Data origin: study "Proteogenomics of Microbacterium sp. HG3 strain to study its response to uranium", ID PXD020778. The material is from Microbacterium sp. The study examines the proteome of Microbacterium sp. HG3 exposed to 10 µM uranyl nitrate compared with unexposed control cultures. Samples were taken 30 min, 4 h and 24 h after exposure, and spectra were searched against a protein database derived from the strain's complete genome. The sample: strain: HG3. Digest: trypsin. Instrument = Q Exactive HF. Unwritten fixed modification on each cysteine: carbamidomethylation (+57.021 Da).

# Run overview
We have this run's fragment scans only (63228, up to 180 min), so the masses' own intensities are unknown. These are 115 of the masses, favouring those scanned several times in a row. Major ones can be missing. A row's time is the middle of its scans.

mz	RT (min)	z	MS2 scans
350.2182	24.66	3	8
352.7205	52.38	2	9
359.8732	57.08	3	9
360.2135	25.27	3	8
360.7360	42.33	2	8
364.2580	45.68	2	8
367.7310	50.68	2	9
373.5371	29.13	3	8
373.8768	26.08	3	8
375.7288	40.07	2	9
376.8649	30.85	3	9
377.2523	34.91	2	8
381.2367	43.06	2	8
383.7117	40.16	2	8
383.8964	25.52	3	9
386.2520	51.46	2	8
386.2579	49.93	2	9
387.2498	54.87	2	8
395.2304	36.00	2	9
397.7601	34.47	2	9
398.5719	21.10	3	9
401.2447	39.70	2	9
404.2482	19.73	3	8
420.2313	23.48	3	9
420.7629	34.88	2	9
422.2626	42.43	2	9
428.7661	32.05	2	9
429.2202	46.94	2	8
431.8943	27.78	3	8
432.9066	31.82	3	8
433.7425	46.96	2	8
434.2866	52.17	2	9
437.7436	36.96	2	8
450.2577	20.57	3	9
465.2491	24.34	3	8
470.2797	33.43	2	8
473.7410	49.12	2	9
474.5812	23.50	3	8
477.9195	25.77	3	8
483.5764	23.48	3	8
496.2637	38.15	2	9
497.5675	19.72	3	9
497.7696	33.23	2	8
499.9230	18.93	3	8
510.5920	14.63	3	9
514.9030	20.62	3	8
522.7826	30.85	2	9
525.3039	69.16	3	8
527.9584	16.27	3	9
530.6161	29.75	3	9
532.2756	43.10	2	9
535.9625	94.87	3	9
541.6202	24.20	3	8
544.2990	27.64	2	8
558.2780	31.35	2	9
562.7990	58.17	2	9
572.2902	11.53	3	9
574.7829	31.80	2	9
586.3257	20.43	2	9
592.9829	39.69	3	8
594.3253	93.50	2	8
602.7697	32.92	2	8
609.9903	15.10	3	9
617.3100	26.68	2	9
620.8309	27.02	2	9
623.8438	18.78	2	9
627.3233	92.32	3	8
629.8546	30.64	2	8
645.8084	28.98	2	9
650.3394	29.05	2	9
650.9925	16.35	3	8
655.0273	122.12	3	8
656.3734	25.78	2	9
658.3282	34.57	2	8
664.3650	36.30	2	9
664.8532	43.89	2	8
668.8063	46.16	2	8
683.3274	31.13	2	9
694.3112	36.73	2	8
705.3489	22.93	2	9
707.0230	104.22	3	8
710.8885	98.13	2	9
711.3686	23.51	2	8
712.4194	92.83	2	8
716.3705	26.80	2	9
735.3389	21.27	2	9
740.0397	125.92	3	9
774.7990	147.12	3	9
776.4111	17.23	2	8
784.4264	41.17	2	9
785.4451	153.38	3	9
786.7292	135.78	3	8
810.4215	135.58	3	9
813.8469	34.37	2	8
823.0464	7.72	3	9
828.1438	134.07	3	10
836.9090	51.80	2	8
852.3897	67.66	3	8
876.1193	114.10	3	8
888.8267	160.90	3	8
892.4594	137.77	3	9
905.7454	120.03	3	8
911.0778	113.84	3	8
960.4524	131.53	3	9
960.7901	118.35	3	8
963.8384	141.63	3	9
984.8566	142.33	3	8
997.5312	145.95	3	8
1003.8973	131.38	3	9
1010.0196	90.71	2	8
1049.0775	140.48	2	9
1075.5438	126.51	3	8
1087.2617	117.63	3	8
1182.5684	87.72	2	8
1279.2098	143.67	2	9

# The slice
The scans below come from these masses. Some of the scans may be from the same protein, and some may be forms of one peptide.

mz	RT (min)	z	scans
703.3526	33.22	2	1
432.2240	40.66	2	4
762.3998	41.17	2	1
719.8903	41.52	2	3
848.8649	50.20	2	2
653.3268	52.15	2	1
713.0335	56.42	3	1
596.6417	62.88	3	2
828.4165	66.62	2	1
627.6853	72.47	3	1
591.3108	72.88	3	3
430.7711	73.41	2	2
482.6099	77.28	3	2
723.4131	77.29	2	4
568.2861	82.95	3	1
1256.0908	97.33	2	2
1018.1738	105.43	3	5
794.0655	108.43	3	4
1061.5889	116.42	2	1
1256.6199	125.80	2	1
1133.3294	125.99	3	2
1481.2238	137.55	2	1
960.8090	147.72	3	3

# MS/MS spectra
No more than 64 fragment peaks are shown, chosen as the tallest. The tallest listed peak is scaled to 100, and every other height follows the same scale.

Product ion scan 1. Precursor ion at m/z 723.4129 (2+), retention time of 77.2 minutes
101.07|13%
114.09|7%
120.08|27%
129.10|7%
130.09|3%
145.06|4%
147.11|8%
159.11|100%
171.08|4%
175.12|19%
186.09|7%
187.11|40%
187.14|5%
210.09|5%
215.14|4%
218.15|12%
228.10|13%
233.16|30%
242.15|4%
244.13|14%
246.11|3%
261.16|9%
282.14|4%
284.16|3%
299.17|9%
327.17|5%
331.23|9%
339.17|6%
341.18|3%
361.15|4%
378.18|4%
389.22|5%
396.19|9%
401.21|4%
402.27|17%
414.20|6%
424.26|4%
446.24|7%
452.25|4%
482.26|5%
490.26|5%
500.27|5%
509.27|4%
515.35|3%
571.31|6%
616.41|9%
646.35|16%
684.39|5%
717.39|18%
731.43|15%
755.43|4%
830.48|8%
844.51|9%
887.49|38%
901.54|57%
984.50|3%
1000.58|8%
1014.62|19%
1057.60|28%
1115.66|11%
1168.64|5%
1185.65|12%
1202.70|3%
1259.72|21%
Possible peptides:
  SVGSTLGLDTIALAK	99%
Ion assignments:
101.07|13% "unassigned"
114.09|7% "unassigned"
120.08|27% "unassigned"
129.10|7% "y1-18"
130.09|3% "y1-17"
145.06|4% "int GS"
147.11|8% "y1"
159.11|100% "a2"
171.08|4% "unassigned"
175.12|19% "unassigned"
186.09|7% "unassigned"
187.11|40% "b2"
187.14|5% "int TL-28"
210.09|5% "unassigned"
215.14|4% "int TL"
218.15|12% "y2"
228.10|13% "int GST-18"
233.16|30% "unassigned"
242.15|4% "unassigned"
244.13|14% "b3"
246.11|3% "int GST"
261.16|9% "unassigned"
282.14|4% "unassigned"
284.16|3% "unassigned"
299.17|9% "unassigned"
327.17|5% "unassigned"
331.23|9% "y3"
339.17|6% "unassigned"
341.18|3% "unassigned"
361.15|4% "unassigned"
378.18|4% "unassigned"
389.22|5% "unassigned"
396.19|9% "unassigned"
401.21|4% "unassigned"
402.27|17% "y4"
414.20|6% "b5-18"
424.26|4% "unassigned"
446.24|7% "unassigned"
452.25|4% "unassigned"
482.26|5% "unassigned"
490.26|5% "unassigned"
500.27|5% "unassigned"
509.27|4% "unassigned"
515.35|3% "y5"
571.31|6% "unassigned"
616.41|9% "y6"
646.35|16% "unassigned"
684.39|5% "unassigned"
717.39|18% "unassigned"
731.43|15% "y7"
755.43|4% "unassigned"
830.48|8% "unassigned"
844.51|9% "y8"
887.49|38% "unassigned"
901.54|57% "y9"
984.50|3% "unassigned"
1000.58|8% "unassigned"
1014.62|19% "y10"
1057.60|28% "unassigned"
1115.66|11% "y11"
1168.64|5% "unassigned"
1185.65|12% "unassigned"
1202.70|3% "y12"
1259.72|21% "y13"
Looks chimeric with: FIQGLGLAGVTVDR (2+), giving y1 175.12, b2 261.16, b3 389.22, b4 446.24, y4 490.26, y6 646.35, y7 717.39, y8 830.48, y9 887.49, y10 1000.58, b11 1057.60, y12 1185.65

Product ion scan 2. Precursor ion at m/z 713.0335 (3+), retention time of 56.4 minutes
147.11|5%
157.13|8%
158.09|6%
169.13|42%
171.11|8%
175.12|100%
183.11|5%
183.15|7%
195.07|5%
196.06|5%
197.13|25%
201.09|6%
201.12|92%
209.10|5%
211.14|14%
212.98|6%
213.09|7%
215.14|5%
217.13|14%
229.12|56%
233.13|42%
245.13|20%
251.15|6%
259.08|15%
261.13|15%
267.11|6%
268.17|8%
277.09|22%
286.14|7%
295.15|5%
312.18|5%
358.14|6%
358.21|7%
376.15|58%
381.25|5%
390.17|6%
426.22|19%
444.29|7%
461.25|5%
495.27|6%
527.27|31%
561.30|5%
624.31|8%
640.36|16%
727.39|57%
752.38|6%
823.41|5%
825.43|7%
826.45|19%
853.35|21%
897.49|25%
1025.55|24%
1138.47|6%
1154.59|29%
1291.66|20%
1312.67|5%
Possible peptides:
  VEM(+15.99)LPFLHEQAVSITNHR	99%
Ion assignments:
147.11|5% "unassigned"
157.13|8% "unassigned"
158.09|6% "y1-17"
169.13|42% "unassigned"
171.11|8% "int AV"
175.12|100% "y1"
183.11|5% "unassigned"
183.15|7% "int LP-28"
195.07|5% "unassigned"
196.06|5% "unassigned"
197.13|25% "int IT-18"
201.09|6% "unassigned"
201.12|92% "a2"
209.10|5% "unassigned"
211.14|14% "int LP"
212.98|6% "unassigned"
213.09|7% "unassigned"
215.14|5% "int IT"
217.13|14% "int PF-28"
229.12|56% "b2"
233.13|42% "int M(+15.99)L-28"
245.13|20% "int PF"
251.15|6% "int LH"
259.08|15% "int EM(+15.99)-18"
261.13|15% "int M(+15.99)L"
267.11|6% "int HE"
268.17|8% "unassigned"
277.09|22% "int EM(+15.99)"
286.14|7% "unassigned"
295.15|5% "y2-17"
312.18|5% "y2"
358.14|6% "b3-18"
358.21|7% "int LPF"
376.15|58% "b3"
381.25|5% "unassigned"
390.17|6% "int EM(+15.99)L"
426.22|19% "y3"
444.29|7% "unassigned"
461.25|5% "unassigned"
495.27|6% "int PFLH"
527.27|31% "y4"
561.30|5% "unassigned"
624.31|8% "int PFLHE"
640.36|16% "y5"
727.39|57% "y6"
752.38|6% "unassigned"
823.41|5% "unassigned"
825.43|7% "unassigned"
826.45|19% "y7"
853.35|21% "unassigned"
897.49|25% "y8"
1025.55|24% "y9"
1138.47|6% "unassigned"
1154.59|29% "y10"
1291.66|20% "y11"
1312.67|5% "unassigned"

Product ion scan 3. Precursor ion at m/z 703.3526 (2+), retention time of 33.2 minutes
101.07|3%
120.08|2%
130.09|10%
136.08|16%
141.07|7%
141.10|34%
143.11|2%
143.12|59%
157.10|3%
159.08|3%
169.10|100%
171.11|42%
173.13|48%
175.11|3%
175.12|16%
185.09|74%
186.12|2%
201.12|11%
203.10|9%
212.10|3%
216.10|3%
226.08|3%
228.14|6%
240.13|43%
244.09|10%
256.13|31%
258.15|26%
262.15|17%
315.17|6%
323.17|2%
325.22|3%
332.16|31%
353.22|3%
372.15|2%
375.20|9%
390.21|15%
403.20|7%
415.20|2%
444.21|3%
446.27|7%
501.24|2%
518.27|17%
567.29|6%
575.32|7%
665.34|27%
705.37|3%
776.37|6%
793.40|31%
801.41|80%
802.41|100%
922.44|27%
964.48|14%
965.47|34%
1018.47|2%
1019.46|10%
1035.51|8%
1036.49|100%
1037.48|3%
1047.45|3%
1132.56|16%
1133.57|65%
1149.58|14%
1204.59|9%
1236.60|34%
Possible peptides:
  TTAPAYPEEGTLR	99%
Ion assignments:
101.07|3% "unassigned"
120.08|2% "unassigned"
130.09|10% "unassigned"
136.08|16% "imm(Y)"
141.07|7% "unassigned"
141.10|34% "unassigned"
143.11|2% "unassigned"
143.12|59% "unassigned"
157.10|3% "unassigned"
159.08|3% "unassigned"
169.10|100% "unassigned"
171.11|42% "unassigned"
173.13|48% "unassigned"
175.11|3% "a2"
175.12|16% "y1"
185.09|74% "b2-18"
186.12|2% "unassigned"
201.12|11% "unassigned"
203.10|9% "b2"
212.10|3% "unassigned"
216.10|3% "unassigned"
226.08|3% "unassigned"
228.14|6% "unassigned"
240.13|43% "int APA"
244.09|10% "unassigned"
256.13|31% "b3-18"
258.15|26% "unassigned"
262.15|17% "unassigned"
315.17|6% "unassigned"
323.17|2% "unassigned"
325.22|3% "unassigned"
332.16|31% "int PAY"
353.22|3% "unassigned"
372.15|2% "unassigned"
375.20|9% "unassigned"
390.21|15% "unassigned"
403.20|7% "int APAY"
415.20|2% "unassigned"
444.21|3% "unassigned"
446.27|7% "y4"
501.24|2% "unassigned"
518.27|17% "y9^2+"
567.29|6% "unassigned"
575.32|7% "y5"
665.34|27% "unassigned"
705.37|3% "unassigned"
776.37|6% "unassigned"
793.40|31% "unassigned"
801.41|80% "y7"
802.41|100% "unassigned"
922.44|27% "unassigned"
964.48|14% "y8"
965.47|34% "unassigned"
1018.47|2% "unassigned"
1019.46|10% "unassigned"
1035.51|8% "y9"
1036.49|100% "unassigned"
1037.48|3% "unassigned"
1047.45|3% "unassigned"
1132.56|16% "y10"
1133.57|65% "unassigned"
1149.58|14% "unassigned"
1204.59|9% "unassigned"
1236.60|34% "unassigned"
Looks chimeric with: AVSINEQFQQSR (2+), giving b2 171.11, b3 258.15, y2 262.15, y3 390.21, y5 665.34, y6 793.40, y7 922.44, y8 1036.49, y10 1236.60

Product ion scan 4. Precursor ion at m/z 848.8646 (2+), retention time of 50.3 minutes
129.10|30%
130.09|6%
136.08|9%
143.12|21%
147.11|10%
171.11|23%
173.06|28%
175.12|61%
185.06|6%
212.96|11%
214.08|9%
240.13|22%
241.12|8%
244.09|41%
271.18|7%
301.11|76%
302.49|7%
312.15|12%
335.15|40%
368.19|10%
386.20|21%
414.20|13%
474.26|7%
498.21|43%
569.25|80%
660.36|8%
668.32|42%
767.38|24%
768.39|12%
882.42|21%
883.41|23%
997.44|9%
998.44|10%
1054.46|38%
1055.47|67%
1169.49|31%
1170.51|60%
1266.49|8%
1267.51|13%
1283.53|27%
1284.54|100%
Possible peptides:
  DGAGLNDGDDVVAYCR	99%
Ion assignments:
129.10|30% "unassigned"
130.09|6% "unassigned"
136.08|9% "imm(Y)"
143.12|21% "int GL-28"
147.11|10% "unassigned"
171.11|23% "int GL"
173.06|28% "b2"
175.12|61% "y1"
185.06|6% "unassigned"
212.96|11% "unassigned"
214.08|9% "unassigned"
240.13|22% "unassigned"
241.12|8% "unassigned"
244.09|41% "b3"
271.18|7% "unassigned"
301.11|76% "b4"
302.49|7% "unassigned"
312.15|12% "unassigned"
335.15|40% "y2"
368.19|10% "unassigned"
386.20|21% "a5"
414.20|13% "b5"
474.26|7% "unassigned"
498.21|43% "y3"
569.25|80% "y4"
660.36|8% "unassigned"
668.32|42% "y5"
767.38|24% "y6"
768.39|12% "unassigned"
882.42|21% "y7"
883.41|23% "unassigned"
997.44|9% "y8"
998.44|10% "y8 iso1"
1054.46|38% "y9"
1055.47|67% "unassigned"
1169.49|31% "y10"
1170.51|60% "unassigned"
1266.49|8% "y11-17"
1267.51|13% "unassigned"
1283.53|27% "y11"
1284.54|100% "unassigned"

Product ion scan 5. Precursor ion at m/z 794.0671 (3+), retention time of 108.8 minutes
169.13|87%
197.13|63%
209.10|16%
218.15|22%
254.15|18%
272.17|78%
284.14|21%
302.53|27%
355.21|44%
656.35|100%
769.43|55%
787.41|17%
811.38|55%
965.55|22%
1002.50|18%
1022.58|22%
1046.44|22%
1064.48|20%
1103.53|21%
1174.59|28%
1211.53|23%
Possible peptides:
  EGSYFHLTEFFGPVLGIMHAK	90%
Ion assignments:
169.13|87% "int PV-28"
197.13|63% "int PV"
209.10|16% "int HA"
218.15|22% "y2"
254.15|18% "unassigned"
272.17|78% "unassigned"
284.14|21% "unassigned"
302.53|27% "unassigned"
355.21|44% "y3"
656.35|100% "y6"
769.43|55% "y7"
787.41|17% "unassigned"
811.38|55% "unassigned"
965.55|22% "y9"
1002.50|18% "unassigned"
1022.58|22% "y10"
1046.44|22% "b9-18"
1064.48|20% "b9"
1103.53|21% "unassigned"
1174.59|28% "unassigned"
1211.53|23% "b10"

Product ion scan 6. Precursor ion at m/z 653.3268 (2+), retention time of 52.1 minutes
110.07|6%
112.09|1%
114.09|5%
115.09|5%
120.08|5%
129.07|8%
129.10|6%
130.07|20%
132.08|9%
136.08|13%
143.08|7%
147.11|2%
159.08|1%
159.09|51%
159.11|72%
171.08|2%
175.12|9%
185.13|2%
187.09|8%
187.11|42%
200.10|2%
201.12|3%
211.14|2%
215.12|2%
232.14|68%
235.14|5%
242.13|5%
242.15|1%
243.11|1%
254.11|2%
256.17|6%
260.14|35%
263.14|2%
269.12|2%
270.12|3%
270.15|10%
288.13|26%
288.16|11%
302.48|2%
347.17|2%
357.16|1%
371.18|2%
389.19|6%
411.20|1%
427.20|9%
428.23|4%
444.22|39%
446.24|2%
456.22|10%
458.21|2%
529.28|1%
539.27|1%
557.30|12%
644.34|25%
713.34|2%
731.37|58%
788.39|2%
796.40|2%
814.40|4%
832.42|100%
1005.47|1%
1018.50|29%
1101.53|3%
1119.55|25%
Possible peptides:
  SVTWTSSLPDGR	99%
Ion assignments:
110.07|6% "unassigned"
112.09|1% "imm(R-17)"
114.09|5% "unassigned"
115.09|5% "unassigned"
120.08|5% "unassigned"
129.07|8% "unassigned"
129.10|6% "unassigned"
130.07|20% "unassigned"
132.08|9% "unassigned"
136.08|13% "unassigned"
143.08|7% "unassigned"
147.11|2% "unassigned"
159.08|1% "unassigned"
159.09|51% "imm(W)"
159.11|72% "a2"
171.08|2% "unassigned"
175.12|9% "y1"
185.13|2% "unassigned"
187.09|8% "unassigned"
187.11|42% "b2"
200.10|2% "unassigned"
201.12|3% "int VT"
211.14|2% "int LP"
215.12|2% "y2-17"
232.14|68% "y2"
235.14|5% "unassigned"
242.13|5% "unassigned"
242.15|1% "unassigned"
243.11|1% "unassigned"
254.11|2% "unassigned"
256.17|6% "unassigned"
260.14|35% "int TW-28"
263.14|2% "unassigned"
269.12|2% "unassigned"
270.12|3% "unassigned"
270.15|10% "unassigned"
288.13|26% "int TW"
288.16|11% "unassigned"
302.48|2% "unassigned"
347.17|2% "y3"
357.16|1% "unassigned"
371.18|2% "unassigned"
389.19|6% "int TWT"
411.20|1% "unassigned"
427.20|9% "y4-17"
428.23|4% "unassigned"
444.22|39% "y4"
446.24|2% "unassigned"
456.22|10% "b4-18"
458.21|2% "unassigned"
529.28|1% "unassigned"
539.27|1% "unassigned"
557.30|12% "y5"
644.34|25% "y6"
713.34|2% "unassigned"
731.37|58% "y7"
788.39|2% "unassigned"
796.40|2% "unassigned"
814.40|4% "y8-18"
832.42|100% "y8"
1005.47|1% "unassigned"
1018.50|29% "y9"
1101.53|3% "y10-18"
1119.55|25% "y10"

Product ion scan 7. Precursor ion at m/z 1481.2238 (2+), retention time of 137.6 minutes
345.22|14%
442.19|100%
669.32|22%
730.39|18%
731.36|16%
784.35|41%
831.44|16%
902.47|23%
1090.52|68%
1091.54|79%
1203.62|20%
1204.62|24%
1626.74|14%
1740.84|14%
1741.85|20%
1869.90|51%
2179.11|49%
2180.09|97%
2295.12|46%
Possible peptides:
  GVADPTGADPLVEYEMLLGMATGQAEAVR	90%
Ion assignments:
345.22|14% "y3"
442.19|100% "int PTGAD"
669.32|22% "b8"
730.39|18% "y7"
731.36|16% "int PLVEYE"
784.35|41% "b9"
831.44|16% "y8"
902.47|23% "y9"
1090.52|68% "unassigned"
1091.54|79% "unassigned"
1203.62|20% "y12"
1204.62|24% "y12 iso1"
1626.74|14% "unassigned"
1740.84|14% "unassigned"
1741.85|20% "unassigned"
1869.90|51% "unassigned"
2179.11|49% "unassigned"
2180.09|97% "unassigned"
2295.12|46% "unassigned"

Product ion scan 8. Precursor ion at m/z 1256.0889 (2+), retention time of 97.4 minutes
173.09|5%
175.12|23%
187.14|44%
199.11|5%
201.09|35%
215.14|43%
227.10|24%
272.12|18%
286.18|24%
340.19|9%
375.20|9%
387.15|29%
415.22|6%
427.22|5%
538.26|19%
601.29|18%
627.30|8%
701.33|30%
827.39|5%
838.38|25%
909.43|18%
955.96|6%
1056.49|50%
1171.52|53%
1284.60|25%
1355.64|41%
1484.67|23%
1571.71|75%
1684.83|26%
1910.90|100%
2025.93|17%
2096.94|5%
Possible peptides:
  TIAEADPEISEAIDFAHYYAER	99%
Ion assignments:
173.09|5% "int AE-28"
175.12|23% "y1"
187.14|44% "a2"
199.11|5% "int PE-28"
201.09|35% "int AE"
215.14|43% "b2"
227.10|24% "int PE"
272.12|18% "int AEA"
286.18|24% "b3"
340.19|9% "int PEI"
375.20|9% "y3"
387.15|29% "int AEAD"
415.22|6% "b4"
427.22|5% "int PEIS"
538.26|19% "y4"
601.29|18% "b6"
627.30|8% "int PEISEA"
701.33|30% "y5"
827.39|5% "b8"
838.38|25% "y6"
909.43|18% "y7"
955.96|6% "y16^2+"
1056.49|50% "y8"
1171.52|53% "y9"
1284.60|25% "y10"
1355.64|41% "y11"
1484.67|23% "y12"
1571.71|75% "y13"
1684.83|26% "unassigned"
1910.90|100% "y16"
2025.93|17% "y17"
2096.94|5% "y18"

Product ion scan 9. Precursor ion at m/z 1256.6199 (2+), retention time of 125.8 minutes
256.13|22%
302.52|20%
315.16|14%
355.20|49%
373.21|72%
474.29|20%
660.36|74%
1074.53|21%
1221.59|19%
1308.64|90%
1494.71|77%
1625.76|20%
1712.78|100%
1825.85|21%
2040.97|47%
Possible peptides:
  VSSVVSQLSMWSFDEAVADVVEK	99%
Ion assignments:
256.13|22% "b3-18"
302.52|20% "unassigned"
315.16|14% "int VSQ"
355.20|49% "b4-18"
373.21|72% "b4"
474.29|20% "y4"
660.36|74% "y6"
1074.53|21% "y10"
1221.59|19% "y11"
1308.64|90% "y12"
1494.71|77% "y13"
1625.76|20% "y14"
1712.78|100% "y15"
1825.85|21% "y16"
2040.97|47% "y18"

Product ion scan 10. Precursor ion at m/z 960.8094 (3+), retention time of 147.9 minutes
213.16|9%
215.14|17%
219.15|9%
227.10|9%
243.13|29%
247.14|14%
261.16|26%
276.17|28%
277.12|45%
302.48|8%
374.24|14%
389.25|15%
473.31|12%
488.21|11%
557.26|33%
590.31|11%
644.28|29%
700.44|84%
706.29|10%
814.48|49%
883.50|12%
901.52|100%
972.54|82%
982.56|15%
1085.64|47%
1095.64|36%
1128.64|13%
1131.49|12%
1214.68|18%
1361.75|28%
Possible peptides:
  LEENASPENFMSAVFELASNPTLLTR	99%
Ion assignments:
213.16|9% "unassigned"
215.14|17% "a2"
219.15|9% "int VF-28"
227.10|9% "int PE"
243.13|29% "b2"
247.14|14% "int VF"
261.16|26% "unassigned"
276.17|28% "y2"
277.12|45% "int FE"
302.48|8% "unassigned"
374.24|14% "unassigned"
389.25|15% "y3"
473.31|12% "unassigned"
488.21|11% "int PENF"
557.26|33% "b5"
590.31|11% "unassigned"
644.28|29% "b6"
700.44|84% "y6"
706.29|10% "int PENFMS"
814.48|49% "y7"
883.50|12% "y8-18"
901.52|100% "y8"
972.54|82% "y9"
982.56|15% "unassigned"
1085.64|47% "y10"
1095.64|36% "unassigned"
1128.64|13% "unassigned"
1131.49|12% "b10"
1214.68|18% "y11"
1361.75|28% "y12"

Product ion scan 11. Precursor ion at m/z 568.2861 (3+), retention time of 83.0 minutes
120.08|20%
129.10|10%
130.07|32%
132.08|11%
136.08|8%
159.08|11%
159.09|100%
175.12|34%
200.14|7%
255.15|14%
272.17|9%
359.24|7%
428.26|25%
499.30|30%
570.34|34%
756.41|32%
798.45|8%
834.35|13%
Possible peptides:
  CGAVM(+15.99)VEALWAAGVPR	90%
Ion assignments:
120.08|20% "unassigned"
129.10|10% "unassigned"
130.07|32% "unassigned"
132.08|11% "unassigned"
136.08|8% "unassigned"
159.08|11% "unassigned"
159.09|100% "imm(W)"
175.12|34% "y1"
200.14|7% "unassigned"
255.15|14% "y2-17"
272.17|9% "y2"
359.24|7% "unassigned"
428.26|25% "y4"
499.30|30% "y5"
570.34|34% "y6"
756.41|32% "y7"
798.45|8% "unassigned"
834.35|13% "b8"

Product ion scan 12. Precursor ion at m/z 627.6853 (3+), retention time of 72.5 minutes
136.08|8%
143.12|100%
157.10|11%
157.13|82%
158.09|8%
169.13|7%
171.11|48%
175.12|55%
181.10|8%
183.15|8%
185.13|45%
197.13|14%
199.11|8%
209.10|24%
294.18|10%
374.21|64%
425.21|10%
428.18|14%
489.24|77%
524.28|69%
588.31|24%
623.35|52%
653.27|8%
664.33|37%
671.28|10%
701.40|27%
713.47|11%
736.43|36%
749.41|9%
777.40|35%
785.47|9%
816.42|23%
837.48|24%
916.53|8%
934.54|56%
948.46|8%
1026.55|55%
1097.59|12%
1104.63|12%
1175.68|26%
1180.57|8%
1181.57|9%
Possible peptides:
  AVPVMHAAGLPTLVVSYR	99%
Ion assignments:
136.08|8% "imm(Y)"
143.12|100% "a2"
157.10|11% "unassigned"
157.13|82% "unassigned"
158.09|8% "y1-17"
169.13|7% "int VP-28"
171.11|48% "b2"
175.12|55% "y1"
181.10|8% "int PT-18"
183.15|8% "unassigned"
185.13|45% "unassigned"
197.13|14% "int VP"
199.11|8% "int PT"
209.10|24% "int HA"
294.18|10% "unassigned"
374.21|64% "unassigned"
425.21|10% "y3"
428.18|14% "unassigned"
489.24|77% "unassigned"
524.28|69% "y4"
588.31|24% "unassigned"
623.35|52% "y5"
653.27|8% "unassigned"
664.33|37% "unassigned"
671.28|10% "unassigned"
701.40|27% "unassigned"
713.47|11% "unassigned"
736.43|36% "y6"
749.41|9% "a8"
777.40|35% "b8"
785.47|9% "unassigned"
816.42|23% "b9-18"
837.48|24% "y7"
916.53|8% "y8-18"
934.54|56% "y8"
948.46|8% "unassigned"
1026.55|55% "b11-18"
1097.59|12% "unassigned"
1104.63|12% "y10"
1175.68|26% "y11"
1180.57|8% "unassigned"
1181.57|9% "unassigned"
Looks chimeric with: LAEEGFHAPLDLVDGAAR (3+), giving b2 185.13, y4 374.21, y5 489.24, y6 588.31, y7 701.40, y11 1097.59, b11 1180.57

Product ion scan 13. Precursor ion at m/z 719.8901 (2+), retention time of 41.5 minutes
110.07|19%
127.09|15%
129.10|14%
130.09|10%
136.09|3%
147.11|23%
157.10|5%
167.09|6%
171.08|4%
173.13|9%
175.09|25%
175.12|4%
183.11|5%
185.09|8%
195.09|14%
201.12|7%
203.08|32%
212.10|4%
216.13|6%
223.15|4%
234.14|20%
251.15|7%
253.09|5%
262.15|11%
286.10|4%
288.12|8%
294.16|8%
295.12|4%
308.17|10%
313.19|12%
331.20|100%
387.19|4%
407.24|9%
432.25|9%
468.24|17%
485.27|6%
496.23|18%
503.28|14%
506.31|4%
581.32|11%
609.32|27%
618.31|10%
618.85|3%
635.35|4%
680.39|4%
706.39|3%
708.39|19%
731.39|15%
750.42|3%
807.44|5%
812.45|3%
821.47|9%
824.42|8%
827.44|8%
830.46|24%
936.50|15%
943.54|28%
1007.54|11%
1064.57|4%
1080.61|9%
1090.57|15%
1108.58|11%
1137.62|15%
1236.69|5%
Possible peptides:
  AMVGHLVLDATPSK	99%
Ion assignments:
110.07|19% "imm(H)"
127.09|15% "unassigned"
129.10|14% "y1-18"
130.09|10% "y1-17"
136.09|3% "unassigned"
147.11|23% "y1"
157.10|5% "int VG"
167.09|6% "int GH-28"
171.08|4% "unassigned"
173.13|9% "unassigned"
175.09|25% "a2"
175.12|4% "unassigned"
183.11|5% "unassigned"
185.09|8% "int PS"
195.09|14% "int GH"
201.12|7% "unassigned"
203.08|32% "b2"
212.10|4% "unassigned"
216.13|6% "y2-18"
223.15|4% "int HL-28"
234.14|20% "y2"
251.15|7% "int HL"
253.09|5% "unassigned"
262.15|11% "unassigned"
286.10|4% "unassigned"
288.12|8% "int DAT"
294.16|8% "int VGH"
295.12|4% "unassigned"
308.17|10% "int GHL"
313.19|12% "y3-18"
331.20|100% "y3"
387.19|4% "unassigned"
407.24|9% "int VGHL"
432.25|9% "y4"
468.24|17% "a5"
485.27|6% "y5-18"
496.23|18% "b5"
503.28|14% "y5"
506.31|4% "unassigned"
581.32|11% "a6"
609.32|27% "b6"
618.31|10% "y6"
618.85|3% "y12^2+"
635.35|4% "unassigned"
680.39|4% "a7"
706.39|3% "unassigned"
708.39|19% "b7"
731.39|15% "y7"
750.42|3% "unassigned"
807.44|5% "unassigned"
812.45|3% "y8-18"
821.47|9% "b8"
824.42|8% "unassigned"
827.44|8% "unassigned"
830.46|24% "y8"
936.50|15% "b9"
943.54|28% "y9"
1007.54|11% "b10"
1064.57|4% "unassigned"
1080.61|9% "y10"
1090.57|15% "b11-18"
1108.58|11% "b11"
1137.62|15% "y11"
1236.69|5% "y12"

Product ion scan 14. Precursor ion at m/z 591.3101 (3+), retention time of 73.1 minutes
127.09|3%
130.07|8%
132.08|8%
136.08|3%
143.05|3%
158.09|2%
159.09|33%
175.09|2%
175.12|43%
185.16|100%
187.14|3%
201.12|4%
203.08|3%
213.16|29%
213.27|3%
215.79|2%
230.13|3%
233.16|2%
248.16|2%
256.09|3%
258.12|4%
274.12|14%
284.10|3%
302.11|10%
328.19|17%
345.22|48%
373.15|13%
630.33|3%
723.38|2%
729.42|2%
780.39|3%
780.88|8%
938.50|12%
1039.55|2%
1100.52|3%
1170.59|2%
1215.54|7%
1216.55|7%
Possible peptides:
  VLDWAMTPERLDAVR	90%
Ion assignments:
127.09|3% "unassigned"
130.07|8% "unassigned"
132.08|8% "unassigned"
136.08|3% "unassigned"
143.05|3% "unassigned"
158.09|2% "y1-17"
159.09|33% "imm(W)"
175.09|2% "int AM-28"
175.12|43% "y1"
185.16|100% "a2"
187.14|3% "unassigned"
201.12|4% "unassigned"
203.08|3% "int AM"
213.16|29% "b2"
213.27|3% "unassigned"
215.79|2% "unassigned"
230.13|3% "int WA-28"
233.16|2% "unassigned"
248.16|2% "unassigned"
256.09|3% "unassigned"
258.12|4% "int WA"
274.12|14% "int DW-28"
284.10|3% "unassigned"
302.11|10% "int DW"
328.19|17% "b3"
345.22|48% "y3"
373.15|13% "int DWA"
630.33|3% "unassigned"
723.38|2% "unassigned"
729.42|2% "unassigned"
780.39|3% "y13^2+"
780.88|8% "unassigned"
938.50|12% "y8-17"
1039.55|2% "y9-17"
1100.52|3% "unassigned"
1170.59|2% "y10-17"
1215.54|7% "unassigned"
1216.55|7% "unassigned"

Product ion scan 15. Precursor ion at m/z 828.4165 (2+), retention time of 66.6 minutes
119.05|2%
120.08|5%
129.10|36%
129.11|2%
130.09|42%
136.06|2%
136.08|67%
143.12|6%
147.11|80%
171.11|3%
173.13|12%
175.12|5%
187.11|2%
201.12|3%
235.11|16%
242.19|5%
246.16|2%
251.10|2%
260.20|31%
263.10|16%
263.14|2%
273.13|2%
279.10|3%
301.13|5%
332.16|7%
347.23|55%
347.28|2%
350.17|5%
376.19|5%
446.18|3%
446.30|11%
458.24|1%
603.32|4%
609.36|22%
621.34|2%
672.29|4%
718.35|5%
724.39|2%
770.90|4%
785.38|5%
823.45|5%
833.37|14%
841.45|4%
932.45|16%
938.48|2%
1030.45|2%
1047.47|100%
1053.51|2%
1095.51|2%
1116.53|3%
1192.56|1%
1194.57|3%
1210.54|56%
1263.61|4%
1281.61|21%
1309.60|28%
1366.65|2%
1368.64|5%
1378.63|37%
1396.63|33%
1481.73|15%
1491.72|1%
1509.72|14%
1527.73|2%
Possible peptides:
  DFLARDDVDYVSIK	99%
Ion assignments:
119.05|2% "unassigned"
120.08|5% "imm(F)"
129.10|36% "y1-18"
129.11|2% "imm(R)"
130.09|42% "y1-17"
136.06|2% "unassigned"
136.08|67% "imm(Y)"
143.12|6% "unassigned"
147.11|80% "y1"
171.11|3% "unassigned"
173.13|12% "int SI-28"
175.12|5% "unassigned"
187.11|2% "int VS"
201.12|3% "int SI"
235.11|16% "a2"
242.19|5% "y2-18"
246.16|2% "unassigned"
251.10|2% "int DY-28"
260.20|31% "y2"
263.10|16% "b2"
263.14|2% "unassigned"
273.13|2% "unassigned"
279.10|3% "int DY"
301.13|5% "unassigned"
332.16|7% "int YVS-18"
347.23|55% "y3"
347.28|2% "unassigned"
350.17|5% "int YVS"
376.19|5% "b3"
446.18|3% "unassigned"
446.30|11% "y4"
458.24|1% "unassigned"
603.32|4% "b5"
609.36|22% "y5"
621.34|2% "unassigned"
672.29|4% "unassigned"
718.35|5% "b6"
724.39|2% "y6"
770.90|4% "y13^2+"
785.38|5% "unassigned"
823.45|5% "y7"
833.37|14% "b7"
841.45|4% "unassigned"
932.45|16% "b8"
938.48|2% "y8"
1030.45|2% "b9-17"
1047.47|100% "b9"
1053.51|2% "y9"
1095.51|2% "unassigned"
1116.53|3% "unassigned"
1192.56|1% "unassigned"
1194.57|3% "unassigned"
1210.54|56% "b10"
1263.61|4% "y11-17"
1281.61|21% "a11"
1309.60|28% "b11"
1366.65|2% "unassigned"
1368.64|5% "a12"
1378.63|37% "b12-18"
1396.63|33% "b12"
1481.73|15% "a13"
1491.72|1% "b13-18"
1509.72|14% "b13"
1527.73|2% "unassigned"

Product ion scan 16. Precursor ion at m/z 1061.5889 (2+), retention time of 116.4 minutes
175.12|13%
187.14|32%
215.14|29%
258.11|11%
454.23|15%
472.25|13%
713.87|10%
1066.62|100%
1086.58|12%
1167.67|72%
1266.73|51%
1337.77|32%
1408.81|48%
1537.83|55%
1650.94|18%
Possible peptides:
  TLADAIEAAVTPLGHLQVFR	90%
Ion assignments:
175.12|13% "y1"
187.14|32% "a2"
215.14|29% "b2"
258.11|11% "int ADA"
454.23|15% "b5-18"
472.25|13% "b5"
713.87|10% "unassigned"
1066.62|100% "y9"
1086.58|12% "unassigned"
1167.67|72% "y10"
1266.73|51% "y11"
1337.77|32% "y12"
1408.81|48% "y13"
1537.83|55% "y14"
1650.94|18% "y15"

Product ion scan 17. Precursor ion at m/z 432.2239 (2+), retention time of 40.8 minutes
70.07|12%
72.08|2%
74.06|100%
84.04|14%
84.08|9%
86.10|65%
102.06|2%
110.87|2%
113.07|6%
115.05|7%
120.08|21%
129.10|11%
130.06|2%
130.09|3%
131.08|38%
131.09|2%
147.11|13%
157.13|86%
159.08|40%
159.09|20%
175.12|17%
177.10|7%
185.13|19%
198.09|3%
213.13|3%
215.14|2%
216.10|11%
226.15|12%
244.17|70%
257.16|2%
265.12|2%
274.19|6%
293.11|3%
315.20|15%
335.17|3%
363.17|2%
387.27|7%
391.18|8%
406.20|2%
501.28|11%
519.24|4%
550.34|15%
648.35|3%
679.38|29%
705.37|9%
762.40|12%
Possible peptides:
  TGGFWAPK	99%
Ion assignments:
70.07|12% "imm(P)"
72.08|2% "unassigned"
74.06|100% "a1"
84.04|14% "unassigned"
84.08|9% "imm(K-17)"
86.10|65% "unassigned"
102.06|2% "unassigned"
110.87|2% "unassigned"
113.07|6% "unassigned"
115.05|7% "int GG"
120.08|21% "imm(F)"
129.10|11% "y1-18"
130.06|2% "unassigned"
130.09|3% "y1-17"
131.08|38% "a2"
131.09|2% "unassigned"
147.11|13% "y1"
157.13|86% "unassigned"
159.08|40% "b2"
159.09|20% "imm(W)"
175.12|17% "unassigned"
177.10|7% "unassigned"
185.13|19% "unassigned"
198.09|3% "b3-18"
213.13|3% "unassigned"
215.14|2% "unassigned"
216.10|11% "b3"
226.15|12% "y2-18"
244.17|70% "y2"
257.16|2% "unassigned"
265.12|2% "unassigned"
274.19|6% "unassigned"
293.11|3% "unassigned"
315.20|15% "y3"
335.17|3% "a4"
363.17|2% "b4"
387.27|7% "unassigned"
391.18|8% "int GFW"
406.20|2% "unassigned"
501.28|11% "y4"
519.24|4% "unassigned"
550.34|15% "unassigned"
648.35|3% "y5"
679.38|29% "unassigned"
705.37|9% "y6"
762.40|12% "y7"

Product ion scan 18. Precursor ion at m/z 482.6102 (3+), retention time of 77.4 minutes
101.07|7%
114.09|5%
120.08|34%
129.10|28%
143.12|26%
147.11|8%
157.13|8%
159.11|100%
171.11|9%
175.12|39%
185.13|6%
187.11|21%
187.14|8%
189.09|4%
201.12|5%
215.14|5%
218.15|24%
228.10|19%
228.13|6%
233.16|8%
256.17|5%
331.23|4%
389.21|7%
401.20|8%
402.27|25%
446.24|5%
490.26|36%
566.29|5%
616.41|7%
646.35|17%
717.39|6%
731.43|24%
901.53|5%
Same neutral mass as scan 1, in a different charge state and at about the same time. Shared peaks include scan 1's b2, y1, y2, y3, y4, y6, y7 and y9.
Possible peptides:
  SVGSTLGLDTIALAK	99%
Ion assignments:
101.07|7% "unassigned"
114.09|5% "unassigned"
120.08|34% "unassigned"
129.10|28% "y1-18"
143.12|26% "int LG-28"
147.11|8% "y1"
157.13|8% "int IA-28"
159.11|100% "a2"
171.11|9% "int LG"
175.12|39% "unassigned"
185.13|6% "int IA"
187.11|21% "b2"
187.14|8% "int TL-28"
189.09|4% "int ST"
201.12|5% "y2-17"
215.14|5% "int TL"
218.15|24% "y2"
228.10|19% "unassigned"
228.13|6% "unassigned"
233.16|8% "unassigned"
256.17|5% "int ALA"
331.23|4% "y3"
389.21|7% "unassigned"
401.20|8% "int DTIA"
402.27|25% "y4"
446.24|5% "unassigned"
490.26|36% "unassigned"
566.29|5% "unassigned"
616.41|7% "y6"
646.35|17% "unassigned"
717.39|6% "unassigned"
731.43|24% "y7"
901.53|5% "y9"
Looks chimeric with: FIQGLGLAGVTVDR (3+), giving y1 175.12, y3 389.21, b4 446.24, y4 490.26, y6 646.35, y7 717.39

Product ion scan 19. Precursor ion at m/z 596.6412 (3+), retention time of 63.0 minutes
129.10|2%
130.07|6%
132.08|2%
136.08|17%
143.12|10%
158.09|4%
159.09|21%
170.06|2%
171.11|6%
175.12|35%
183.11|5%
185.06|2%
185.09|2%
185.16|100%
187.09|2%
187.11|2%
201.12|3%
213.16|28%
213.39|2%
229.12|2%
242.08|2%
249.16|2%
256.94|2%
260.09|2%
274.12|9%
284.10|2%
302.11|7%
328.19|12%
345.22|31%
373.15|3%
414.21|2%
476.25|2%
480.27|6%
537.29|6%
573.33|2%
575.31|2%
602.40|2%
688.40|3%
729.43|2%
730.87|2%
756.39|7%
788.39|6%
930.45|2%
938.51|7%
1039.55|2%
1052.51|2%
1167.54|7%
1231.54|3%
Against scan 14, this peptide measures about 15.99 Da heavier. The peaks in common include that scan's b2, b3, y1 and y3. Shifted by that mass, divided by the ion's charge: scan 14's y13^2+ to 788.39.
Possible peptides:
  VLDWAM(+15.99)TPERLDAVR	99%
Ion assignments:
129.10|2% "unassigned"
130.07|6% "unassigned"
132.08|2% "unassigned"
136.08|17% "unassigned"
143.12|10% "int AV-28"
158.09|4% "y1-17"
159.09|21% "imm(W)"
170.06|2% "unassigned"
171.11|6% "int AV"
175.12|35% "y1"
183.11|5% "unassigned"
185.06|2% "unassigned"
185.09|2% "unassigned"
185.16|100% "a2"
187.09|2% "unassigned"
187.11|2% "unassigned"
201.12|3% "int LD-28"
213.16|28% "b2"
213.39|2% "unassigned"
229.12|2% "int LD"
242.08|2% "unassigned"
249.16|2% "unassigned"
256.94|2% "unassigned"
260.09|2% "unassigned"
274.12|9% "int DW-28"
284.10|2% "unassigned"
302.11|7% "int DW"
328.19|12% "b3"
345.22|31% "y3"
373.15|3% "int DWA"
414.21|2% "unassigned"
476.25|2% "unassigned"
480.27|6% "unassigned"
537.29|6% "unassigned"
573.33|2% "y5"
575.31|2% "precursor-64^3+"
602.40|2% "unassigned"
688.40|3% "unassigned"
729.43|2% "y6"
730.87|2% "y12^2+"
756.39|7% "y13-64^2+"
788.39|6% "y13^2+"
930.45|2% "unassigned"
938.51|7% "y8-17"
1039.55|2% "y9-17"
1052.51|2% "unassigned"
1167.54|7% "unassigned"
1231.54|3% "unassigned"

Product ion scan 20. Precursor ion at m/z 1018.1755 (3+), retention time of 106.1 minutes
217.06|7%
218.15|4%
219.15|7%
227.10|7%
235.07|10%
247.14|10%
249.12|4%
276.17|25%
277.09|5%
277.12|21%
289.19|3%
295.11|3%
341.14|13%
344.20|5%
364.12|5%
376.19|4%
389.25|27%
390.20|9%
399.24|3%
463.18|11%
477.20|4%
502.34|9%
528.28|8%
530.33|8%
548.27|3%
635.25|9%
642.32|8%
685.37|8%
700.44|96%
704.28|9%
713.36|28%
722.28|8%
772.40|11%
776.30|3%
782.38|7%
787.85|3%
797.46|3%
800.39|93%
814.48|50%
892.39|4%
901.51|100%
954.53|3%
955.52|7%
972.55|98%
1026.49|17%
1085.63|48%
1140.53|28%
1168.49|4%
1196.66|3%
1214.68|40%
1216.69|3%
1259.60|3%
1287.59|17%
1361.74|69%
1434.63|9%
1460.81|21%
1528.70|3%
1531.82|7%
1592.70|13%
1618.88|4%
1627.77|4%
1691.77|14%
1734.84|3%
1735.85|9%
Against scan 10, this peptide measures about 172.10 Da heavier. Shared peaks include that scan's y3, y6, y7, y8, y9, y10, y11 and y12.
Possible peptides:
  RLEENASPENFM(+15.99)SAVFELASNPTLLTR	99%
Ion assignments:
217.06|7% "int M(+15.99)S-18"
218.15|4% "unassigned"
219.15|7% "int VF-28"
227.10|7% "int PE"
235.07|10% "int M(+15.99)S"
247.14|10% "int VF"
249.12|4% "int FE-28"
276.17|25% "y2"
277.09|5% "unassigned"
277.12|21% "int FE"
289.19|3% "unassigned"
295.11|3% "int FM(+15.99)"
341.14|13% "int PEN"
344.20|5% "unassigned"
364.12|5% "unassigned"
376.19|4% "int VFE"
389.25|27% "y3"
390.20|9% "int FEL"
399.24|3% "b3"
463.18|11% "unassigned"
477.20|4% "unassigned"
502.34|9% "y4"
528.28|8% "b4"
530.33|8% "unassigned"
548.27|3% "unassigned"
635.25|9% "int PENFM(+15.99)"
642.32|8% "b5"
685.37|8% "a6"
700.44|96% "y6"
704.28|9% "unassigned"
713.36|28% "b6"
722.28|8% "int PENFM(+15.99)S"
772.40|11% "a7"
776.30|3% "unassigned"
782.38|7% "b7-18"
787.85|3% "b14-18^2+"
797.46|3% "y7-17"
800.39|93% "b7"
814.48|50% "y7"
892.39|4% "unassigned"
901.51|100% "y8"
954.53|3% "y9-18"
955.52|7% "y9-17"
972.55|98% "y9"
1026.49|17% "b9"
1085.63|48% "y10"
1140.53|28% "b10"
1168.49|4% "unassigned"
1196.66|3% "y11-18"
1214.68|40% "y11"
1216.69|3% "unassigned"
1259.60|3% "a11"
1287.59|17% "b11"
1361.74|69% "y12"
1434.63|9% "b12"
1460.81|21% "y13"
1528.70|3% "b14-64"
1531.82|7% "unassigned"
1592.70|13% "b14"
1618.88|4% "y15"
1627.77|4% "b15-64"
1691.77|14% "b15"
1734.84|3% "unassigned"
1735.85|9% "unassigned"

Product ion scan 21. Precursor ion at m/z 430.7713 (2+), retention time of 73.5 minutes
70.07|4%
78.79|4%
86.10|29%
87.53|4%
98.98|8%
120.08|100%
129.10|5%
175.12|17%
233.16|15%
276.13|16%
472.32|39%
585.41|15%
Possible peptides:
  AGFIALLR	90%
Ion assignments:
70.07|4% "unassigned"
78.79|4% "unassigned"
86.10|29% "imm(L/I)"
87.53|4% "unassigned"
98.98|8% "unassigned"
120.08|100% "imm(F)"
129.10|5% "unassigned"
175.12|17% "y1"
233.16|15% "unassigned"
276.13|16% "b3"
472.32|39% "y4"
585.41|15% "y5"

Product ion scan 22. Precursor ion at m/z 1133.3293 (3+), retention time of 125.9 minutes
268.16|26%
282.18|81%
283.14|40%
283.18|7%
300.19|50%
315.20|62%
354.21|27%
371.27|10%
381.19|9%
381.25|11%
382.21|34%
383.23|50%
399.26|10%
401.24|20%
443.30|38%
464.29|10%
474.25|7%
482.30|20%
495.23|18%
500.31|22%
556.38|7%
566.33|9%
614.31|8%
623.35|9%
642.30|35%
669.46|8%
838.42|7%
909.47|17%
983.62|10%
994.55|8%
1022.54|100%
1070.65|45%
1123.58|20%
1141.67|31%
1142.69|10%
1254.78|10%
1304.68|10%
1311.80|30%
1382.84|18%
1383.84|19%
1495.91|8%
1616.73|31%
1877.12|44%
Possible peptides:
  VTVVTPPWNFPVAIPAGGVLAGLASGSAVIIKPAK	90%
Ion assignments:
268.16|26% "int PVA"
282.18|81% "b3-18"
283.14|40% "int PAGG"
283.18|7% "unassigned"
300.19|50% "b3"
315.20|62% "y3"
354.21|27% "unassigned"
371.27|10% "a4"
381.19|9% "int PPW"
381.25|11% "b4-18"
382.21|34% "int PAGGV"
383.23|50% "unassigned"
399.26|10% "b4"
401.24|20% "int TVVT"
443.30|38% "y4"
464.29|10% "unassigned"
474.25|7% "unassigned"
482.30|20% "b5-18"
495.23|18% "unassigned"
500.31|22% "b5"
556.38|7% "y5"
566.33|9% "unassigned"
614.31|8% "unassigned"
623.35|9% "unassigned"
642.30|35% "int PPWNF"
669.46|8% "y6"
838.42|7% "unassigned"
909.47|17% "unassigned"
983.62|10% "y10"
994.55|8% "b9"
1022.54|100% "unassigned"
1070.65|45% "y11"
1123.58|20% "b10-18"
1141.67|31% "unassigned"
1142.69|10% "unassigned"
1254.78|10% "y13"
1304.68|10% "unassigned"
1311.80|30% "y14"
1382.84|18% "y15"
1383.84|19% "y15 iso1"
1495.91|8% "y16"
1616.73|31% "unassigned"
1877.12|44% "y21"

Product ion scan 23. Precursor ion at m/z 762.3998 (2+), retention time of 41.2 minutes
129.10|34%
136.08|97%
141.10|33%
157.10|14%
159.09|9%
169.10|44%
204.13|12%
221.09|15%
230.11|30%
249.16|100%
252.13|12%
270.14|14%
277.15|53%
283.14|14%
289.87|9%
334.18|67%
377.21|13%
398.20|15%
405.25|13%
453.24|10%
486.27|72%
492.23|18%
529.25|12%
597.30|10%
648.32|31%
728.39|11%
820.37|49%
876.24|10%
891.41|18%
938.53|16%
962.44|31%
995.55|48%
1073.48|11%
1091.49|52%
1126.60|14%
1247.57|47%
Possible peptides:
  PATQMGPIIEPANGK	99%
Ion assignments:
129.10|34% "y1-18"
136.08|97% "unassigned"
141.10|33% "a2"
157.10|14% "unassigned"
159.09|9% "unassigned"
169.10|44% "b2"
204.13|12% "y2"
221.09|15% "unassigned"
230.11|30% "unassigned"
249.16|100% "unassigned"
252.13|12% "b3-18"
270.14|14% "b3"
277.15|53% "unassigned"
283.14|14% "int PAN"
289.87|9% "unassigned"
334.18|67% "unassigned"
377.21|13% "unassigned"
398.20|15% "b4"
405.25|13% "unassigned"
453.24|10% "unassigned"
486.27|72% "y5"
492.23|18% "unassigned"
529.25|12% "b5"
597.30|10% "y6-18"
648.32|31% "unassigned"
728.39|11% "y7"
820.37|49% "unassigned"
876.24|10% "unassigned"
891.41|18% "unassigned"
938.53|16% "y9"
962.44|31% "unassigned"
995.55|48% "y10"
1073.48|11% "unassigned"
1091.49|52% "unassigned"
1126.60|14% "y11"
1247.57|47% "unassigned"

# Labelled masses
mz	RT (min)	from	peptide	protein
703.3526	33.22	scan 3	TTAPAYPEEGTLR	-
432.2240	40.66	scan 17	TGGFWAPK	L-glutamate gamma-semialdehyde dehydrogenase (A0A4Y4BAM9)
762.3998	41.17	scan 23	PATQMGPIIEPANGK	L-glutamate gamma-semialdehyde dehydrogenase (A0A4Y4BAM9)
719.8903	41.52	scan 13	AMVGHLVLDATPSK	L-glutamate gamma-semialdehyde dehydrogenase (A0A4Y4BAM9)
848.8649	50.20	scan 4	DGAGLNDGDDVVAYCR	-
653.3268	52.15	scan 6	SVTWTSSLPDGR	-
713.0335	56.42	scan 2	VEM(+15.99)LPFLHEQAVSITNHR	L-glutamate gamma-semialdehyde dehydrogenase (A0A4Y4BAM9)
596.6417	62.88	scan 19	VLDWAM(+15.99)TPERLDAVR	L-glutamate gamma-semialdehyde dehydrogenase (A0A4Y4BAM9)
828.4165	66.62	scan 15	DFLARDDVDYVSIK	L-glutamate gamma-semialdehyde dehydrogenase (A0A4Y4BAM9)
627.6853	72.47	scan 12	AVPVMHAAGLPTLVVSYR	-
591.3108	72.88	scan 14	VLDWAMTPERLDAVR	L-glutamate gamma-semialdehyde dehydrogenase (A0A4Y4BAM9)
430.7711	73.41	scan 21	AGFIALLR	-
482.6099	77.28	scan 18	SVGSTLGLDTIALAK	L-glutamate gamma-semialdehyde dehydrogenase (A0A4Y4BAM9)
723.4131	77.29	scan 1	SVGSTLGLDTIALAK	L-glutamate gamma-semialdehyde dehydrogenase (A0A4Y4BAM9)
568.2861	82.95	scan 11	CGAVM(+15.99)VEALWAAGVPR	L-glutamate gamma-semialdehyde dehydrogenase (A0A4Y4BAM9)
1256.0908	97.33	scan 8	TIAEADPEISEAIDFAHYYAER	L-glutamate gamma-semialdehyde dehydrogenase (A0A4Y4BAM9)
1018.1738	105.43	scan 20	RLEENASPENFM(+15.99)SAVFELASNPTLLTR	L-glutamate gamma-semialdehyde dehydrogenase (A0A4Y4BAM9)
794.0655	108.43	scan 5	EGSYFHLTEFFGPVLGIMHAK	L-glutamate gamma-semialdehyde dehydrogenase (A0A4Y4BAM9)
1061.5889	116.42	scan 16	TLADAIEAAVTPLGHLQVFR	-
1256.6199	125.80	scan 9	VSSVVSQLSMWSFDEAVADVVEK	L-glutamate gamma-semialdehyde dehydrogenase (A0A4Y4BAM9)
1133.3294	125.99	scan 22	VTVVTPPWNFPVAIPAGGVLAGLASGSAVIIKPAK	L-glutamate gamma-semialdehyde dehydrogenase (A0A4Y4BAM9)
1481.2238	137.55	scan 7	GVADPTGADPLVEYEMLLGMATGQAEAVR	L-glutamate gamma-semialdehyde dehydrogenase (A0A4Y4BAM9)
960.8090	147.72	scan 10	LEENASPENFMSAVFELASNPTLLTR	L-glutamate gamma-semialdehyde dehydrogenase (A0A4Y4BAM9)

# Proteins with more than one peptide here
- Scans 1, 2, 5, 7, 8, 9, 10, 11, 13, 14, 15, 17, 18, 19, 20, 22 and 23: 15 peptides of L-glutamate gamma-semialdehyde dehydrogenase (MLI01_22490, A0A4Y4BAM9, Microbacterium maritypicum). These scans cover residues 92-99, 114-127, 166-202, 326-340, 362-390, 418-444, 509-523, 581-602, 619-653, 658-673, 794-808, 846-866 and 1127-1144 of its 1156 residues.